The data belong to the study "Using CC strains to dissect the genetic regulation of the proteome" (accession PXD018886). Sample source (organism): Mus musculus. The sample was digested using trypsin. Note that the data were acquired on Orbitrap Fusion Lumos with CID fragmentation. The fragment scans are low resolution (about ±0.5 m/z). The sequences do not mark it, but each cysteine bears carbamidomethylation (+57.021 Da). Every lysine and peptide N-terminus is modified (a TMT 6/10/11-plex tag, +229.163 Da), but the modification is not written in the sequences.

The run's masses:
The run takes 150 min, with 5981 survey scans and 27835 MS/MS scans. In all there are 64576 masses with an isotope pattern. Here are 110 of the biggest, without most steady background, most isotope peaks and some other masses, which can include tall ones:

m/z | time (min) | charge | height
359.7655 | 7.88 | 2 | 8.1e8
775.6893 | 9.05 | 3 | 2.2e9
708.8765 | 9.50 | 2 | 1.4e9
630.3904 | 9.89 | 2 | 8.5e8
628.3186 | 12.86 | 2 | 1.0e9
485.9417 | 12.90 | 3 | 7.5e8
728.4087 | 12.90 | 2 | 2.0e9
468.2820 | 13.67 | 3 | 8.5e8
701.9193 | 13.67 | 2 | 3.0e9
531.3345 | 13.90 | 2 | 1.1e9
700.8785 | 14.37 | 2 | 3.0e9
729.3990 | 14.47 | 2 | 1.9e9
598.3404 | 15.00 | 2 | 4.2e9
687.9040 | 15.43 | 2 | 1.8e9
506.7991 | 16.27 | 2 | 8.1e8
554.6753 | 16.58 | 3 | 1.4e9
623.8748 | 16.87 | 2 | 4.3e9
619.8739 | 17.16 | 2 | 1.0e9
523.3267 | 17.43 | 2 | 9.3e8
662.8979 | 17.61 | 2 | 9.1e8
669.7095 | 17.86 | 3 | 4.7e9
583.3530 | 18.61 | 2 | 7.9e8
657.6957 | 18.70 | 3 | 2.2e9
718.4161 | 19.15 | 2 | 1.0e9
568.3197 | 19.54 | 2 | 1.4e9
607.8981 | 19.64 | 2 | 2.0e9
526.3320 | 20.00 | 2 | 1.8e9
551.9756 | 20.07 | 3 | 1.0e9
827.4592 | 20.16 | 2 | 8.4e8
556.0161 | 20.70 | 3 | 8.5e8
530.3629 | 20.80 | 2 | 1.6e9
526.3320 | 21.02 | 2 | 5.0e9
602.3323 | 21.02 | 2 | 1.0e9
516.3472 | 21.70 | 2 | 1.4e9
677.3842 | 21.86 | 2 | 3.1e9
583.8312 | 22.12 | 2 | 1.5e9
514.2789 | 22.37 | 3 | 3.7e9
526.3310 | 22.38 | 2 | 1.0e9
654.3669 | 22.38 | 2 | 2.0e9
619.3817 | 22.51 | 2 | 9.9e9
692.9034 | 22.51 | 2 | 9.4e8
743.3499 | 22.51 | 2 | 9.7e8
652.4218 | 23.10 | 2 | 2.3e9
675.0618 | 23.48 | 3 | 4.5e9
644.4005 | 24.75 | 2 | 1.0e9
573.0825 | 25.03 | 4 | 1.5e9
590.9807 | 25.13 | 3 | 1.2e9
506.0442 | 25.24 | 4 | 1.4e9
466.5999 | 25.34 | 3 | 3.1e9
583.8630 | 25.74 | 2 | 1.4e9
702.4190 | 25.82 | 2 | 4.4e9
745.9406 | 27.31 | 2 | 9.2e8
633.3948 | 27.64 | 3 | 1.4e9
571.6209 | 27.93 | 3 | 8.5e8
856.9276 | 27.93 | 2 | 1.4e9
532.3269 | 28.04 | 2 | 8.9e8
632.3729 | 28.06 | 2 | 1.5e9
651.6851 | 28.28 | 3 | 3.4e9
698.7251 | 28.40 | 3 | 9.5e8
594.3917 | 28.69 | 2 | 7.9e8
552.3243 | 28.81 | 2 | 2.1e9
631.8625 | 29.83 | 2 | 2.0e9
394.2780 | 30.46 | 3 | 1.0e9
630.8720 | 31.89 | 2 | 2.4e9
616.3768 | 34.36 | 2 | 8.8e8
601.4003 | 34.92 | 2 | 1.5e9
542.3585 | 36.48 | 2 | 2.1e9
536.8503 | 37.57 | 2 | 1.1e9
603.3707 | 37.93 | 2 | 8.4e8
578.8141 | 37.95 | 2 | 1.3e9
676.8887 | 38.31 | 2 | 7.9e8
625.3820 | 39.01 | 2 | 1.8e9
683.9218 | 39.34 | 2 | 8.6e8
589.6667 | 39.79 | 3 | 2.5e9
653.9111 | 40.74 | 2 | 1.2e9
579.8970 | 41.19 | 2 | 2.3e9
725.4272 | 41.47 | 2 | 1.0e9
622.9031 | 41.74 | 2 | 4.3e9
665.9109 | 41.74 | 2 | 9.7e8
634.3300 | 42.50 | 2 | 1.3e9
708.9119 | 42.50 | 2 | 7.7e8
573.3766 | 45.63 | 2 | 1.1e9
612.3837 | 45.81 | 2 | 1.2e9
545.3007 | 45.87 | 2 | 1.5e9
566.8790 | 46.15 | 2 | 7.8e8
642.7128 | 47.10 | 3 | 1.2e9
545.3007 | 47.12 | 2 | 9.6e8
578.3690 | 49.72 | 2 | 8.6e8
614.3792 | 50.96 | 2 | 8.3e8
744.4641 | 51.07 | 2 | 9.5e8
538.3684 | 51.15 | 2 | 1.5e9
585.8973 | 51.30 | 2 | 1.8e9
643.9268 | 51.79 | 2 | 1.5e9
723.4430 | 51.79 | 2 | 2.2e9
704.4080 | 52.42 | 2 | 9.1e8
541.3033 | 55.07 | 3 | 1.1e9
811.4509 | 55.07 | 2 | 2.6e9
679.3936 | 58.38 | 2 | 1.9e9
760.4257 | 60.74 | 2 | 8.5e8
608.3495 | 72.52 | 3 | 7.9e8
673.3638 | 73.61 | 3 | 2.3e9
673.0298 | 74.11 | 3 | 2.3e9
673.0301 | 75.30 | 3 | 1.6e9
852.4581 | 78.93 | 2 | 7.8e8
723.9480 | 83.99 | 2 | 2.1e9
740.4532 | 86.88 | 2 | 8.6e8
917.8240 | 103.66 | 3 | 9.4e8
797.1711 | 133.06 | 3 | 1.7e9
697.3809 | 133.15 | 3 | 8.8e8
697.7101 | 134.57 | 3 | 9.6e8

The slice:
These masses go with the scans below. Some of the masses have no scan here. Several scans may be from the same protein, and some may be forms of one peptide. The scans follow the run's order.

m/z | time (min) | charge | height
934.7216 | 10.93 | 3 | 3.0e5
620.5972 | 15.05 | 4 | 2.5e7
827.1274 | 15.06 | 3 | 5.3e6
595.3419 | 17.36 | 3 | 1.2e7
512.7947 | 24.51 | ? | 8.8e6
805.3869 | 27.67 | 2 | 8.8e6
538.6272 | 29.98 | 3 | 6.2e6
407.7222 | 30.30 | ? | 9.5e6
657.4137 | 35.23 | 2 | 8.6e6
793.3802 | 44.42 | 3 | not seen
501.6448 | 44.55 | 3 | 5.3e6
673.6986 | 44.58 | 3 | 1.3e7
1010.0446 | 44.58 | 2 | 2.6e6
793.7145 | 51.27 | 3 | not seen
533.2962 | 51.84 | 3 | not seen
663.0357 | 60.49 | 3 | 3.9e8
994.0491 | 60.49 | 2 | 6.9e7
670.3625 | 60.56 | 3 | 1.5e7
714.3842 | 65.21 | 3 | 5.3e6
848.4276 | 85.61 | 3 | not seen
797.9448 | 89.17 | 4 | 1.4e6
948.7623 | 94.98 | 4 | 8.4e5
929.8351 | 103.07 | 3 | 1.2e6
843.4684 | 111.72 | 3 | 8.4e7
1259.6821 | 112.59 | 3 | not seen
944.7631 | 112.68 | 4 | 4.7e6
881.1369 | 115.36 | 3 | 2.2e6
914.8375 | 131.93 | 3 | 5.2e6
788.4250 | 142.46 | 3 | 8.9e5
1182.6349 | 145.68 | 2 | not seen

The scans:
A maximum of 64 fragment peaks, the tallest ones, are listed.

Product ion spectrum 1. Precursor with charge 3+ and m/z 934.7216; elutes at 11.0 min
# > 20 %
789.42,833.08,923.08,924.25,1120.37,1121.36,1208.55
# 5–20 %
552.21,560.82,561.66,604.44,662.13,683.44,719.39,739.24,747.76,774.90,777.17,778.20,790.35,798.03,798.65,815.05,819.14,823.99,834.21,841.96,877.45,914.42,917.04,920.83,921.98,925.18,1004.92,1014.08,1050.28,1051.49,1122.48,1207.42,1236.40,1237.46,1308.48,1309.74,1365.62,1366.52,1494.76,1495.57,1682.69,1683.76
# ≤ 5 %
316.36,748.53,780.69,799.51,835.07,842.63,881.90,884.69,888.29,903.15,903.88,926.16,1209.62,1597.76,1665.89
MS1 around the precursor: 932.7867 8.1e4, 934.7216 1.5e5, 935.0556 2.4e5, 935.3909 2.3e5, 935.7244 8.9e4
First choice: NSCQDSEADEETSPVFDEQDDR [very high]
Marked peaks: 1120.37 y9, 789.42 b12-H2O 2+, 924.25 y7, 777.17 y6, 560.82 y9 2+, 1207.42 y10, 747.76 b11 2+, 683.44 b10 2+, 798.65 b12 2+, 925.18 y7 isotope, 604.44 y10 2+, 1050.28 b7, 1236.40 b9, 1682.69 b13, 774.90 y13-H2O 2+, 778.20 y6 isotope, 841.96 b13 2+, 1237.46 b9 isotope, 662.13 y5, 1308.48 y11

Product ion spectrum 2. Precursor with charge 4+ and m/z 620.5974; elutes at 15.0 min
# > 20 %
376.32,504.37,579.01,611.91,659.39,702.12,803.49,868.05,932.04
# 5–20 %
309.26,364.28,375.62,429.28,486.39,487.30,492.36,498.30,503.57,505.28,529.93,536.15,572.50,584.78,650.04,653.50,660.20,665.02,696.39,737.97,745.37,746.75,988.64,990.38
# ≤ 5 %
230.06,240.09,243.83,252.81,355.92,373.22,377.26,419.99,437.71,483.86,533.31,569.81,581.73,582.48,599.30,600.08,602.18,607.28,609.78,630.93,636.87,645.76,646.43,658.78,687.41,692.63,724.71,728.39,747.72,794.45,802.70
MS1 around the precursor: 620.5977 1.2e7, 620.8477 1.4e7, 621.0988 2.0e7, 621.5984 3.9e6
First choice: QVDEHARPQTTLEQLQK [very high]
Marked peaks: 659.39 y9 2+, 504.37 y2, 932.04 b14 2+, 579.01 b13 3+, 376.32 y1, 803.49 b12 2+, 868.05 b13 2+, 572.50 b3, 746.75 b11 2+, 988.64 b15 2+, 696.39 b10 2+, 737.97 b11-H2O 2+, 505.28 y2 isotope, 498.30 b11 3+, 487.30 y2-NH3, 309.26 y3 2+, 486.39 y2-H2O, 429.28 a2, 745.37 y4, 377.26 y1 isotope

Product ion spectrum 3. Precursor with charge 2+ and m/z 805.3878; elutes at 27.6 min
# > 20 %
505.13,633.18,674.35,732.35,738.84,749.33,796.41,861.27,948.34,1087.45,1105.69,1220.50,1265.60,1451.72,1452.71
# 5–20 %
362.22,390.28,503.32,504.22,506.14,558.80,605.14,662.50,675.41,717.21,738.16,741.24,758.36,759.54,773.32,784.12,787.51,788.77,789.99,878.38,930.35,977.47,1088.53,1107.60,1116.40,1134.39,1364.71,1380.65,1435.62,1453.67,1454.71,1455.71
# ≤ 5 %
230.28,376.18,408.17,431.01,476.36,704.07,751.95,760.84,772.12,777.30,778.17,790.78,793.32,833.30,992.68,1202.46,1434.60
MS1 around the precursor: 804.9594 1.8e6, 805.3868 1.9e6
First choice: CDQVESWMVAR [very high]
Marked peaks: 796.41 parent-H2O 2+, 1105.69 y9, 505.13 b2, 749.33 y6, 861.27 b5, 633.18 b3, 732.35 b4, 948.34 b6, 1265.60 b8, 1087.45 y9-H2O, 1220.50 y10, 878.38 y7, 1364.71 b9, 930.35 b6-H2O, 1134.39 b7, 977.47 y8, 1435.62 b10, 1088.53 y9-H2O isotope, 390.28 b1, 1116.40 b7-H2O, 362.22 a1, 605.14 a3, 662.50 y5, 506.14 b2 isotope, 476.36 y4, 833.30 a5, 1202.46 y10-H2O

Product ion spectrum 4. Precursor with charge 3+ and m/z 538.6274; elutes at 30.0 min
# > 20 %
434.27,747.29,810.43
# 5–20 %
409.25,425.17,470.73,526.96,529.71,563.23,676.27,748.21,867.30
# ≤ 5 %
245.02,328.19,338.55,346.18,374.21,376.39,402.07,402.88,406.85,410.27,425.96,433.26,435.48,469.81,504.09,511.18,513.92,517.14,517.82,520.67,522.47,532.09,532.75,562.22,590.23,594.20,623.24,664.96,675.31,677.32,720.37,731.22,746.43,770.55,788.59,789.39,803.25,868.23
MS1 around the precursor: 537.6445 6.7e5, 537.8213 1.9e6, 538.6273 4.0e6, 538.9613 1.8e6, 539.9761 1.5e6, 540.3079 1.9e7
First choice: FADIAPM[Oxidation]TLPHR [very high]
Marked peaks: 434.27 y7 2+, 747.29 b5, 409.25 y3, 748.21 b5 isotope, 676.27 b4, 425.17 y7-H2O 2+, 867.30 y7, 563.23 b3, 532.75 parent-H2O 3+, 594.20 b9-H2O 2+, 720.37 b11 2+, 623.24 y5, 410.27 y3 isotope, 868.23 y7 isotope, 677.32 b4 isotope

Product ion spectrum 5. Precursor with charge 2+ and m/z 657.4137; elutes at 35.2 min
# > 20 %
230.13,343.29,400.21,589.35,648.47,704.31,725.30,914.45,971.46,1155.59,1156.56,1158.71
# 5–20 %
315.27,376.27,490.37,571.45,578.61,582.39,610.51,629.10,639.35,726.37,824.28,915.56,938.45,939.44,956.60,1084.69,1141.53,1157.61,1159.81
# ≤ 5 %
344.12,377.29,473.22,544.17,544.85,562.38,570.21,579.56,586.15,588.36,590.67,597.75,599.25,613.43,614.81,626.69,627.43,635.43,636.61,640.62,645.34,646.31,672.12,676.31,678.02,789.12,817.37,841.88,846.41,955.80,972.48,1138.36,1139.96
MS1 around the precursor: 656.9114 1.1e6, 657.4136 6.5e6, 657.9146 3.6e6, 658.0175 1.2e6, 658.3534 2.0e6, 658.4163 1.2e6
First choice: LGPIDVNK [very high]
Marked peaks: 589.35 y3, 725.30 b5, 971.46 y7, 648.47 parent-H2O 2+, 343.29 b1, 914.45 y6, 400.21 b2, 704.31 y4, 315.27 a1, 490.37 y2, 376.27 y1, 610.51 b4, 582.39 a4, 726.37 b5 isotope, 938.45 b7, 915.56 y6 isotope, 939.44 b7 isotope, 972.48 y7 isotope, 817.37 y5, 473.22 y2-NH3, 377.29 y1 isotope

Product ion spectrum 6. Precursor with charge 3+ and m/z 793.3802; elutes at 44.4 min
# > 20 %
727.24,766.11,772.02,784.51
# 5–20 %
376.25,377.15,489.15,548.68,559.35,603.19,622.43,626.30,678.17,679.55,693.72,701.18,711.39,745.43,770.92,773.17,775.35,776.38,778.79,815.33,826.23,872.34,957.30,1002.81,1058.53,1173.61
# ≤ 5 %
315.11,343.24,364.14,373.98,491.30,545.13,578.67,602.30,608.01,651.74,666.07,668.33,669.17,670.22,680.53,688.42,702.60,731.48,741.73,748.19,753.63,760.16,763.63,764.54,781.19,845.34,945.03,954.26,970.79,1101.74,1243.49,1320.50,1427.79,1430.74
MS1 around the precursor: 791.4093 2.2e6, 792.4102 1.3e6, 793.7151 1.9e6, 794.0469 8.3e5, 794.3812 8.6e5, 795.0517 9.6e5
First choice: IMQVNGWDM[Oxidation]TMVTHDQAR [very high]
Marked peaks: 727.24 y6, 679.55 y17 3+, 1058.53 b7 or y9, 826.23 y7, 1173.61 b8, 872.34 b6, 1002.81 b15 2+, 626.30 y5, 701.18 b4, 489.15 y4, 815.33 b5, 957.30 y8, 711.39 b10 2+, 603.19 y10 2+, 373.98 y3, 343.24 b1, 753.63 y12 2+, 364.14 y6 2+, 602.30 b3, 315.11 a1

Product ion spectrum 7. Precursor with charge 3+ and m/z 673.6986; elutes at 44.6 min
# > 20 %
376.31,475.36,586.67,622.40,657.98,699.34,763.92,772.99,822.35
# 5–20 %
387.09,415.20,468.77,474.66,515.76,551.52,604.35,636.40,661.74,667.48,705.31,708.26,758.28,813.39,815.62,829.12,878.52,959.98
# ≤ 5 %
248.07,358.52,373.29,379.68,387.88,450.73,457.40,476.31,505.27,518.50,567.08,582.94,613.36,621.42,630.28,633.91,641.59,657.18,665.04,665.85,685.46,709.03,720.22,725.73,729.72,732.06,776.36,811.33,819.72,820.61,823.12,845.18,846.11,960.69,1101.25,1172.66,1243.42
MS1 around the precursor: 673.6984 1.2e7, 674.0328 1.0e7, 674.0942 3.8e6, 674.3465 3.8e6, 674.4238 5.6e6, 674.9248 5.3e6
First choice: NLEPEW[Dioxidation]AAAATEVK [high]
Marked peaks: 763.92 b12-H2O 2+, 475.36 y2, 822.35 b13 2+, 376.31 y1, 657.98 b10 2+, 772.99 b12 2+ or y12-H2O 2+, 586.67 b8 2+, 699.34 b11-H2O 2+, 622.40 b9 2+, 708.26 b11 2+ or y11-H2O 2+, 551.52 b7 2+, 705.31 y4, 813.39 b13-H2O 2+, 1172.66 b8, 476.31 y2 isotope, 776.36 y5, 613.36 b9-H2O 2+

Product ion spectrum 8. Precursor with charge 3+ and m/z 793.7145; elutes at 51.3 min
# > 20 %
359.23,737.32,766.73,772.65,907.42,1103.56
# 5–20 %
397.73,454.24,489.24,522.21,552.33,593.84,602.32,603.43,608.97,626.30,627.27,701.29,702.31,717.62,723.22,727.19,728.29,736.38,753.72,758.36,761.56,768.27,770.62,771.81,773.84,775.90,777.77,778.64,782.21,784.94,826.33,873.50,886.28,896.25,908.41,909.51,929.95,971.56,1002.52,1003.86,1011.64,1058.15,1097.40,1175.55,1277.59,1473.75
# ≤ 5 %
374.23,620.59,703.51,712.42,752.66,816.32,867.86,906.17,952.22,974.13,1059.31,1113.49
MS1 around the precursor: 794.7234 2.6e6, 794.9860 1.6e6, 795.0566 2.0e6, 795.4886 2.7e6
First choice: IMQVNGWDMTM[Oxidation]VTHDQAR as its M+1 isotope [low] / IMQVNGWDM[Oxidation]TMVTHDQAR as its M+1 isotope [very low] / IMQVN[Deamidated]GWDMTM[Oxidation]VTHDQAR [very low]
Marked peaks for the first candidate: 359.23 y9 3+, 727.19 y6, 782.21 y13 2+, 626.30 y5, 768.27 b11-H2O 2+ or b11-NH3 2+, 701.29 b4, 603.43 y10 2+, 728.29 y6 isotope, 602.32 b3, 627.27 y5 isotope, 489.24 y4, 374.23 y3

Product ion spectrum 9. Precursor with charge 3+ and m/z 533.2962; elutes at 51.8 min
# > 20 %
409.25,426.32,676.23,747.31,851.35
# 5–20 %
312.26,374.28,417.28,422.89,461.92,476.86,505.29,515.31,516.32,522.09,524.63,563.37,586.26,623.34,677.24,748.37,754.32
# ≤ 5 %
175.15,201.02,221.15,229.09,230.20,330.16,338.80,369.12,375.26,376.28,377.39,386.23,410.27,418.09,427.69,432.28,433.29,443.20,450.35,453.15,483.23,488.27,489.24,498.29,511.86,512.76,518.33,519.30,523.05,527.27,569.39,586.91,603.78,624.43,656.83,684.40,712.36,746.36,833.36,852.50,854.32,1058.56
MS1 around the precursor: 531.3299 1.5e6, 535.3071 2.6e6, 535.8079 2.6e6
Compared with scan 4, this peptide measures about 15.99 Da lighter. The peaks in common include that scan's b3, b4, b5, y3 and y5. Shifted by that mass, divided by the ion's charge: scan 4's b11 2+ to 712.36, y7 to 851.35, y7 2+ to 426.32.
First choice: FADIAPMTLPHR [very high]
Marked peaks: 426.32 y7 2+, 747.31 b5, 409.25 y3, 851.35 y7, 676.23 b4, 623.34 y5, 417.28 y7-H2O 2+, 563.37 b3, 461.92 y8 2+, 522.09 y4, 748.37 b5 isotope, 586.26 b9-H2O 2+, 422.89 b6 2+, 505.29 y4-NH3, 677.24 b4 isotope, 754.32 y6, 518.33 y9 2+, 712.36 b11 2+, 852.50 y7 isotope, 410.27 y3 isotope, 1058.56 b8-H2O, 833.36 y7-H2O, 523.05 y4 isotope, 624.43 y5 isotope

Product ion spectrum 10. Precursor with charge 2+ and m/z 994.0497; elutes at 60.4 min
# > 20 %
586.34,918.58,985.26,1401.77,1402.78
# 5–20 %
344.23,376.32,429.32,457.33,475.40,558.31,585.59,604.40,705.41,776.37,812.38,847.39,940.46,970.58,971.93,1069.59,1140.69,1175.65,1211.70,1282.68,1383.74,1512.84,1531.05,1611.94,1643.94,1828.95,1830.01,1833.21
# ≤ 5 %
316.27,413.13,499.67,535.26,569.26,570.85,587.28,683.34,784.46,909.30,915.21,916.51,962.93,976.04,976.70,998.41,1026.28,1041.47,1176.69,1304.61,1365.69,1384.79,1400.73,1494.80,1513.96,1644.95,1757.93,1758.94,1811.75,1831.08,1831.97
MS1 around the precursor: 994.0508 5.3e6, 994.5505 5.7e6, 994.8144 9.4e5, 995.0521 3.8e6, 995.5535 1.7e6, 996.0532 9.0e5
Compared with scan 7, this peptide measures about 31.99 Da lighter. Shared peaks include scan 7's y1, y2, y4 and y5. Moved by the same mass: that scan's b8 to 1140.69.
First choice: NLEPEWAAAATEVK [very high]
Marked peaks: 1401.77 y11, 586.34 b3, 1402.78 y11 isotope, 985.26 parent-H2O 2+, 918.58 y7, 812.38 b5, 457.33 b2, 1175.65 y9, 847.39 y6, 776.37 y5, 1069.59 b7, 475.40 y2, 1140.69 b8, 344.23 b1, 1211.70 b9, 1512.84 b12 or y12-H2O, 376.32 y1, 1611.94 b13, 705.41 y4, 558.31 a3, 1282.68 b10, 1383.74 b11, 604.40 y3, 970.58 a6, 429.32 a2, 1643.94 y13, 998.41 b6, 587.28 b3 isotope, 1494.80 b12-H2O, 316.27 a1, 569.26 b3-NH3, 784.46 a5, 1304.61 y10, 683.34 b4, 1176.69 y9 isotope, 1365.69 b11-H2O, 1644.95 y13 isotope

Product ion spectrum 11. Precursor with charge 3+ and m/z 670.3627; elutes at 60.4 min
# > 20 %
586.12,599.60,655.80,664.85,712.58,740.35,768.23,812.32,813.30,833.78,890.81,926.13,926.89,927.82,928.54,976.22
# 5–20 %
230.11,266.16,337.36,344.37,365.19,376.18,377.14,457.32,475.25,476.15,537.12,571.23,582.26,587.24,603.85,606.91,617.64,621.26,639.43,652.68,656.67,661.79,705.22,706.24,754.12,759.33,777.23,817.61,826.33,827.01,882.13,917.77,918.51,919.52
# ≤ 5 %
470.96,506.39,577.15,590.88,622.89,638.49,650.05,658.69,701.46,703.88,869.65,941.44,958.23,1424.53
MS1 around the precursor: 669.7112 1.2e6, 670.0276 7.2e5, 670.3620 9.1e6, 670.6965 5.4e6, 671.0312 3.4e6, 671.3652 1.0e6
First choice: none found

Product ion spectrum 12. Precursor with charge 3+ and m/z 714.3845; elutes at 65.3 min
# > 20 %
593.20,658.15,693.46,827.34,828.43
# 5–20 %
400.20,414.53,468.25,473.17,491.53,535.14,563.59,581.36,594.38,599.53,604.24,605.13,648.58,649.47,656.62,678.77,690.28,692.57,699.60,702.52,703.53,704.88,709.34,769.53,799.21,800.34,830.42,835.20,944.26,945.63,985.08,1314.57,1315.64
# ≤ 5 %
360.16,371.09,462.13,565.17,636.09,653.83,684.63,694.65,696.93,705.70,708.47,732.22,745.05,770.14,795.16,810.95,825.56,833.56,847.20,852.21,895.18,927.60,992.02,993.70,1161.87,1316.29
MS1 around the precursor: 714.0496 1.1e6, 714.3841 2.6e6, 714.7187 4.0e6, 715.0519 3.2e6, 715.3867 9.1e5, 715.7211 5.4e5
First choice: LSYPHPGTDNLLMLNAR [very high]
Marked peaks: 658.15 y12 2+, 827.34 b5, 828.43 b5 isotope, 593.20 b3, 604.24 y5, 599.53 b9 2+, 656.62 b10 2+, 769.53 b12 2+, 594.38 b3 isotope, 473.17 y4, 1314.57 y12, 830.42 y7, 690.28 b4, 360.16 y3

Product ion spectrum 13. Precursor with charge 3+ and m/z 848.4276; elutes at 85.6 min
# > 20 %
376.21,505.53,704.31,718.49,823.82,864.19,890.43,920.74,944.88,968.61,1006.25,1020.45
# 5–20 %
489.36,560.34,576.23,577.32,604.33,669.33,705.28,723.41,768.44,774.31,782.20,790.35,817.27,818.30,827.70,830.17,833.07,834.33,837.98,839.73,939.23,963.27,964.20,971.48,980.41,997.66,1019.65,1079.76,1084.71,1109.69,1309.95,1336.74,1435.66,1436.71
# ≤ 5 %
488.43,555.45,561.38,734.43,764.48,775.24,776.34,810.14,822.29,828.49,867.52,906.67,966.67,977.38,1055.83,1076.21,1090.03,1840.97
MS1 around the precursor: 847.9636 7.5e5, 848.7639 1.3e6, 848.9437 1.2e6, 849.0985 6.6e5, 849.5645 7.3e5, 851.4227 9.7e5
First choice: MSSWLEDEEVQYIQAEK [high]
Marked peaks: 864.19 b12 2+, 1020.45 b15 2+, 920.74 b13 2+, 376.21 y1, 718.49 b10 2+, 704.31 y4, 576.23 y3, 817.27 y5, 818.30 y5 isotope, 1435.66 b10, 834.33 b5, 963.27 b6, 705.28 y4 isotope, 577.32 y3 isotope, 1436.71 b10 isotope, 1336.74 y9, 980.41 y6

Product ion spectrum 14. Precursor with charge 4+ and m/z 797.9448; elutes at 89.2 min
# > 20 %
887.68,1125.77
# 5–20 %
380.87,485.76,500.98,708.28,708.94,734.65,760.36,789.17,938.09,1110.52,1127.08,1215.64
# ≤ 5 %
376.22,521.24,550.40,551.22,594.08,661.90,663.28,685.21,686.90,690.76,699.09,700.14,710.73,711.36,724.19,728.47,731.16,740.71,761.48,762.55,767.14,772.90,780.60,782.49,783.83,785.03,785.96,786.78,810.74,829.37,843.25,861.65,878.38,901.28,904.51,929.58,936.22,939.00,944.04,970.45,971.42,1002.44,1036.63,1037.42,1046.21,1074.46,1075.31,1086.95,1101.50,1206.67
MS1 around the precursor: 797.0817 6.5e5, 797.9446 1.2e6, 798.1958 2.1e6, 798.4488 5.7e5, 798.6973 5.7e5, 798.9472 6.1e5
First choice: LSAAISEVVSQTPAPSTHAAAPLPGTEK [high]
Marked peaks: 887.68 y16 2+, 708.28 b12 2+, 1110.52 b21 2+, 760.36 y5, 380.87 y5 2+, 485.76 y7 2+, 938.09 y17 2+, 970.45 y7, 761.48 y5 isotope, 1074.46 b20 2+, 663.28 y4, 971.42 y7 isotope

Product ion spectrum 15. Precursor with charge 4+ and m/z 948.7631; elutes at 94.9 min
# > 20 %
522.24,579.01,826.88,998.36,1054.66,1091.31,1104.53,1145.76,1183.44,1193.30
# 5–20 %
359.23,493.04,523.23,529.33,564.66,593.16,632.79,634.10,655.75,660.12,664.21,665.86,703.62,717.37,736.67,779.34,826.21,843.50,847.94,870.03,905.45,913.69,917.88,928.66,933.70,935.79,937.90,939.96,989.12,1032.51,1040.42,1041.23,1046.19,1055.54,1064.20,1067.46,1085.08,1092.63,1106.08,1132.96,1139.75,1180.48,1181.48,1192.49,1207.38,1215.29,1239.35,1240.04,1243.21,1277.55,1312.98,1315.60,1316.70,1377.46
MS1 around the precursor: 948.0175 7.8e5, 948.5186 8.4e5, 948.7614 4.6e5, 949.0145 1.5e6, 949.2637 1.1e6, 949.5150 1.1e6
First choice: AALSAGKVPPETIDSVIVGNVM[Oxidation]QSSSDAAYLAR [very high]
Marked peaks: 1104.53 b18 2+, 579.01 b8 2+, 998.36 b16 2+, 1054.66 b17 2+, 522.24 y4, 529.33 b7 2+, 359.23 y3, 1132.96 b19 2+, 847.94 b13 2+, 1239.35 b21 2+, 1315.60 y12, 593.16 y5, 664.21 y6, 1316.70 y12 isotope, 1040.42 y10, 523.23 y4 isotope, 989.12 b16-H2O 2+, 1139.75 b8-NH3, 1312.98 b22 2+, 779.34 y7

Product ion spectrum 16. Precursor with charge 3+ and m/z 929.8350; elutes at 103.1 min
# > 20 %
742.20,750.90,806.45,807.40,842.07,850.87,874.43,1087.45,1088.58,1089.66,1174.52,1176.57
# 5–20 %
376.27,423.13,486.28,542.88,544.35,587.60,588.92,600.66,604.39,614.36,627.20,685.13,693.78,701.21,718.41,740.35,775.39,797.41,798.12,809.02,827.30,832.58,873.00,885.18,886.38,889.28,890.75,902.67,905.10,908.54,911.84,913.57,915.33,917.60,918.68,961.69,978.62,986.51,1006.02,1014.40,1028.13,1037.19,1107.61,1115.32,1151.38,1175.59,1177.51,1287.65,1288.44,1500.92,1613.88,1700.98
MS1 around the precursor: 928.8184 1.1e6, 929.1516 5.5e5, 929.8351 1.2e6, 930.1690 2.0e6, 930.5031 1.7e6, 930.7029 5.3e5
First choice: IFEVGVSQSPQVLSPTFGAQDPVR [very high]
Marked peaks: 750.90 b12 2+, 1087.45 y10, 1174.52 y11, 807.40 b13 2+, 850.87 b14 2+, 874.43 b6, 1176.57 b9, 806.45 y15 2+, 742.20 y7, 842.07 b14-H2O 2+, 1089.66 b8, 1088.58 y10 isotope, 588.92 b9 2+, 1287.65 y12, 1177.51 b9 isotope, 1613.88 b13, 889.28 y8, 1175.59 y11 isotope, 1014.40 b17-H2O 2+, 544.35 y10 2+, 797.41 y15-H2O 2+, 1700.98 b14, 718.41 b4, 905.10 y17-H2O 2+, 614.36 y5, 486.28 y4, 1151.38 b20 2+, 775.39 b5, 1500.92 b12, 961.69 b7, 693.78 y13 2+

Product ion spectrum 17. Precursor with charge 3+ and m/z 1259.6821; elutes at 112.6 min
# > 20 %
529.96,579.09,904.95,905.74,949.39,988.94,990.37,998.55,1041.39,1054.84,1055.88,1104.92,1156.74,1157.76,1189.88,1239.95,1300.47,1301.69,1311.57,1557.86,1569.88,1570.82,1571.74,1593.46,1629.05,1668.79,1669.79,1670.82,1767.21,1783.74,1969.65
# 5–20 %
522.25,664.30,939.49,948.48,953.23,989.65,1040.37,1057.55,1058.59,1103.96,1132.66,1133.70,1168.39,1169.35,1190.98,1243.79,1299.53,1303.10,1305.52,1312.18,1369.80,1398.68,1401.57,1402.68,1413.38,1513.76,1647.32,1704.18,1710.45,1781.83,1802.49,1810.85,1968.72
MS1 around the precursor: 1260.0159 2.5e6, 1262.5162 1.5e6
First choice: AALSAGKVPPETIDSVIVGNVMQSSSDAAYLAR as its M+1 isotope [moderate] / AALSAGKVPPETIDSVIVGN[Deamidated]VMQSSSDAAYLAR [very low]
Either deamidation, or the instrument picked a heavier isotope.
Marked peaks for the first candidate: 1054.84 b17 2+, 1156.74 b8, 998.55 b16 2+, 1157.76 b8 isotope, 1570.82 y15 isotope, 1569.88 y15, 904.95 b14 2+, 1669.79 y16 isotope, 579.09 b8 2+, 1668.79 y16, 1189.88 b20 2+, 1040.37 y10, 1057.55 b7, 1168.39 y11, 664.30 y6, 1103.96 b18 2+, 948.48 b15 2+, 1169.35 y11 isotope, 1299.53 y12, 953.23 y9, 1132.66 b19 2+, 1781.83 y17, 522.25 y4, 1398.68 y13

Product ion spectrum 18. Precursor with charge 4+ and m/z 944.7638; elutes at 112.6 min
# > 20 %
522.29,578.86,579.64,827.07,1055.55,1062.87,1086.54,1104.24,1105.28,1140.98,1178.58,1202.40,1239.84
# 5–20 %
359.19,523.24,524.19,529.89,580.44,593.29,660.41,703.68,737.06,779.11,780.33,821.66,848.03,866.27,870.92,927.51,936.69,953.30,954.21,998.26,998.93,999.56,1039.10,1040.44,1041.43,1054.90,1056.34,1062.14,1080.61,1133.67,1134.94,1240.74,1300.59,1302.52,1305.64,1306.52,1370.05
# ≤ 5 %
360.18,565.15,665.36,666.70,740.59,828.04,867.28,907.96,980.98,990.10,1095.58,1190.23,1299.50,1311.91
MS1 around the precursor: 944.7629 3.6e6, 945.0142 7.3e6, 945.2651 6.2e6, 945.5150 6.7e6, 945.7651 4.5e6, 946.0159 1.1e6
Against scan 15, this peptide measures about 16.00 Da lighter. Shared peaks include scan 15's b8 2+, b16 2+, b17 2+, b18 2+, y3, y4, y5 and y10. Moved by the same mass: that scan's y12 to 1299.50.
First choice: AALSAGKVPPETIDSVIVGNVMQSSSDAAYLAR [high]
Marked peaks: 578.86 b8 2+, 522.29 y4, 1104.24 b18 2+, 1054.90 b17 2+, 998.26 b16 2+, 359.19 y3, 593.29 y5, 1040.44 y10, 866.27 y8, 953.30 y9, 1299.50 y12, 740.59 b11 2+, 360.18 y3 isotope

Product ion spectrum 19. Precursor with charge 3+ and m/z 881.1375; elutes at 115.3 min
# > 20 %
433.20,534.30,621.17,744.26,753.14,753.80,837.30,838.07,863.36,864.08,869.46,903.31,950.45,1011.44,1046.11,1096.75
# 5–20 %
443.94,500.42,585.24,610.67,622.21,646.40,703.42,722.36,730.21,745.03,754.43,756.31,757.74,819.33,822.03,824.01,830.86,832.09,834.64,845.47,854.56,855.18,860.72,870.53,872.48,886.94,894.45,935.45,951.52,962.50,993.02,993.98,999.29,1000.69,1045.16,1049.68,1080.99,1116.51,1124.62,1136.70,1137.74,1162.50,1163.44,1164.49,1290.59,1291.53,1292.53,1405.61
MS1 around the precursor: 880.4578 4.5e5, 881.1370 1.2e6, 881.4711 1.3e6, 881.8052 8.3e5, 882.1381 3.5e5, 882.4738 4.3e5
First choice: DVPITMIYGANTWIDTSTGK [very high]
Marked peaks: 1011.44 b16 2+, 753.80 b12 2+, 950.45 y7, 903.31 b14 2+, 837.30 y6, 433.20 y2, 534.30 y3, 621.17 y4, 1136.70 y8, 951.52 y7 isotope, 1162.50 b8, 722.36 y5, 622.21 y4 isotope, 1290.59 b10, 819.33 y6-H2O, 822.03 y13 2+, 1124.62 b19-H2O 2+, 1163.44 b8 isotope, 1137.74 y8 isotope, 1405.61 y11-NH3

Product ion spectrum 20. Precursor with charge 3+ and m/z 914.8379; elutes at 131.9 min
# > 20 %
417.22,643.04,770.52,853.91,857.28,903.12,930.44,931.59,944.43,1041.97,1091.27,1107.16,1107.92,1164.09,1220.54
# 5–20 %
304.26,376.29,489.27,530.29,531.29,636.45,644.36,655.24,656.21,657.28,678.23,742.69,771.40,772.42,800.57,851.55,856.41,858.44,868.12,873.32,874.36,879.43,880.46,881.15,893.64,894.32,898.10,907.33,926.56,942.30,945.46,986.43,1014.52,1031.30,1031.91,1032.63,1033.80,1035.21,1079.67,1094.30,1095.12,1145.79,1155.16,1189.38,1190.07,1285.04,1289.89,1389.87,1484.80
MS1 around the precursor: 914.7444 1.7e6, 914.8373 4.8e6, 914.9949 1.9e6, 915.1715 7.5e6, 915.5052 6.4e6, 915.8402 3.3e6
First choice: TIGGVISSPELAEDLTGTEILLER [very high]
Marked peaks: 1164.09 b21 2+, 930.44 y8, 1220.54 b22 2+, 770.52 b6, 944.43 b8, 1107.16 b20 2+, 417.22 y3, 1285.04 b23 2+, 856.41 b15 2+ or y7-NH3, 530.29 y4, 678.23 b12 2+, 926.56 b8-H2O or b17-H2O 2+, 771.40 b6 isotope, 657.28 b5, 945.46 b8 isotope, 742.69 b13 2+, 907.33 b16 2+, 898.10 b16-H2O 2+, 304.26 y2, 851.55 y15 2+, 1014.52 y9-NH3, 531.29 y4 isotope, 873.32 y7

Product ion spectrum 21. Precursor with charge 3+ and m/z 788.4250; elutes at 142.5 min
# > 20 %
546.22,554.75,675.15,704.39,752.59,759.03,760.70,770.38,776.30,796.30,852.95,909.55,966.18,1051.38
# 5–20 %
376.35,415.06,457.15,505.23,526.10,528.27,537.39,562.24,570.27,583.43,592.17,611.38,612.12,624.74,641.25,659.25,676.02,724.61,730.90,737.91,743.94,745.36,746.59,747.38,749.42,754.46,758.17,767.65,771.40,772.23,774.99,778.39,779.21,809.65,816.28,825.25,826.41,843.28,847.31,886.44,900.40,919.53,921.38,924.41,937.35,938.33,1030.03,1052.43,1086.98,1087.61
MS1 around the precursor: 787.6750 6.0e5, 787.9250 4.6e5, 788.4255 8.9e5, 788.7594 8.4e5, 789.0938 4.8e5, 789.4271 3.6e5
First choice: YAVGSACIGGGQGIALIIQNTA [high]
Marked peaks: 909.55 b17 2+, 760.70 b14 2+, 852.95 b16 2+, 704.39 b13 2+, 966.18 b18 2+, 796.30 b15 2+, 546.22 y5, 1051.38 b8, 843.28 y8, 659.25 y6, 641.25 y6-H2O, 938.33 b7, 772.23 y7, 778.39 b6, 1052.43 b8 isotope, 1086.98 b20 2+, 562.24 y11-H2O 2+, 415.06 y4-H2O, 1030.03 b19 2+, 900.40 b17-H2O 2+

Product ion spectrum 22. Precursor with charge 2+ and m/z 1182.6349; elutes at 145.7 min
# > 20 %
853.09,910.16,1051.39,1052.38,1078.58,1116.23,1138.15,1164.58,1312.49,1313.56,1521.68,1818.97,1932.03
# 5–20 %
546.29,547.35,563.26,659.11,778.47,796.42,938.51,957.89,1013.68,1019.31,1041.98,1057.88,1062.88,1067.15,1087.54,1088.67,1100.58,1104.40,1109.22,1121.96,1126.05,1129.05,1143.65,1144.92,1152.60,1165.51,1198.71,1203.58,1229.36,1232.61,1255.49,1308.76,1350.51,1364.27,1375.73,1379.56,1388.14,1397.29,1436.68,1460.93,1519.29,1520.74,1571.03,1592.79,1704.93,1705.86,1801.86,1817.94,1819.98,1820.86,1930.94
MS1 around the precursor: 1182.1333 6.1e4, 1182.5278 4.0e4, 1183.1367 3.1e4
First choice: YAVGSACIGGGQGIALIIQNTA as its M+1 isotope [high]
Marked peaks: 1051.39 b8, 1312.49 y14, 938.51 b7, 778.47 b6, 1705.86 b16 isotope, 1704.93 b16, 563.26 b3, 546.29 y5, 659.11 y6, 1930.94 b18, 1817.94 b17, 1013.68 y10, 1350.51 b12, 1520.74 b14, 1198.71 y12, 1255.49 y13

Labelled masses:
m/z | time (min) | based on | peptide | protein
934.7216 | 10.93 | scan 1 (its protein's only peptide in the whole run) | NSCQDSEADEETSPVFDEQDDR | Parg (rests on one peptide)
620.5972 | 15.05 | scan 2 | QVDEHARPQTTLEQLQK | Acaa2
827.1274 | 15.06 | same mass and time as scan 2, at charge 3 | QVDEHARPQTTLEQLQK | Acaa2
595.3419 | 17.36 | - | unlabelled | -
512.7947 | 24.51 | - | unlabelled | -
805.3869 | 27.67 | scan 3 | CDQVESWMVAR | Spta1
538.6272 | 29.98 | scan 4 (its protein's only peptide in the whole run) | FADIAPM[Oxidation]TLPHR | Cyp2d40 (rests on one peptide)
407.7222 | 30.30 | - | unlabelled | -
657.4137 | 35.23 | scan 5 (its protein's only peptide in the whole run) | LGPIDVNK | Atp7b (rests on one peptide)
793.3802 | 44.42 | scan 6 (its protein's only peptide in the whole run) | IMQVNGWDM[Oxidation]TMVTHDQAR | Tax1bp3 (rests on one peptide)
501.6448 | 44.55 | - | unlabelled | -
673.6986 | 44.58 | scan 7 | NLEPEW[Dioxidation]AAAATEVK | Pdia6
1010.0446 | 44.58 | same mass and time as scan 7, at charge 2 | NLEPEW[Dioxidation]AAAATEVK | Pdia6
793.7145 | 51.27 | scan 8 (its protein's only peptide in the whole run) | IMQVNGWDMTM[Oxidation]VTHDQAR as its M+1 isotope (modification uncertain) | Tax1bp3 (rests on one peptide)
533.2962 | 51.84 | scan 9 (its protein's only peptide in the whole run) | FADIAPMTLPHR | Cyp2d40 (rests on one peptide)
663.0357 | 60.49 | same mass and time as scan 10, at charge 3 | NLEPEWAAAATEVK | Pdia6
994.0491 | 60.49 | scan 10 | NLEPEWAAAATEVK | Pdia6
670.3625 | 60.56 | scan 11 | unlabelled | -
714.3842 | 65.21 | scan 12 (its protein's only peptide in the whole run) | LSYPHPGTDNLLMLNAR | Cpeb2 (rests on one peptide)
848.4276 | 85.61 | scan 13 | MSSWLEDEEVQYIQAEK | Rigi
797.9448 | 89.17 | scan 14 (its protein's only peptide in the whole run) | LSAAISEVVSQTPAPSTHAAAPLPGTEK | Cast (rests on one peptide)
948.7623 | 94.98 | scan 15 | AALSAGKVPPETIDSVIVGNVM[Oxidation]QSSSDAAYLAR | Acaa2
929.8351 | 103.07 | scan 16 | IFEVGVSQSPQVLSPTFGAQDPVR | Scrn2
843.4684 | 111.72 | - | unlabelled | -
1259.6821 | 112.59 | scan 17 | AALSAGKVPPETIDSVIVGNVMQSSSDAAYLAR as its M+1 isotope (uncertain) | Acaa2
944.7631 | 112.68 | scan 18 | AALSAGKVPPETIDSVIVGNVMQSSSDAAYLAR | Acaa2
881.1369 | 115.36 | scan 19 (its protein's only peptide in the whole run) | DVPITMIYGANTWIDTSTGK | Abhd4 (rests on one peptide)
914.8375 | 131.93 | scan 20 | TIGGVISSPELAEDLTGTEILLER | Spta1
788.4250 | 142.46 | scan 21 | YAVGSACIGGGQGIALIIQNTA | Acaa2
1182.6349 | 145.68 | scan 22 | YAVGSACIGGGQGIALIIQNTA as its M+1 isotope | Acaa2

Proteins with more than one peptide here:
- Scans 2, 15, 17, 18, 21 and 22: 3 peptides of 3-ketoacyl-CoA thiolase, mitochondrial (Acaa2, Q8BWT1). These scans cover residues 39-71, 218-234 and 376-397 of its 397 residues.
- Scans 3 and 20: 2 peptides of Spectrin alpha chain, erythrocytic 1 (Spta1, P08032). These scans cover residues 1305-1328 and 1402-1412 of its 2415 residues.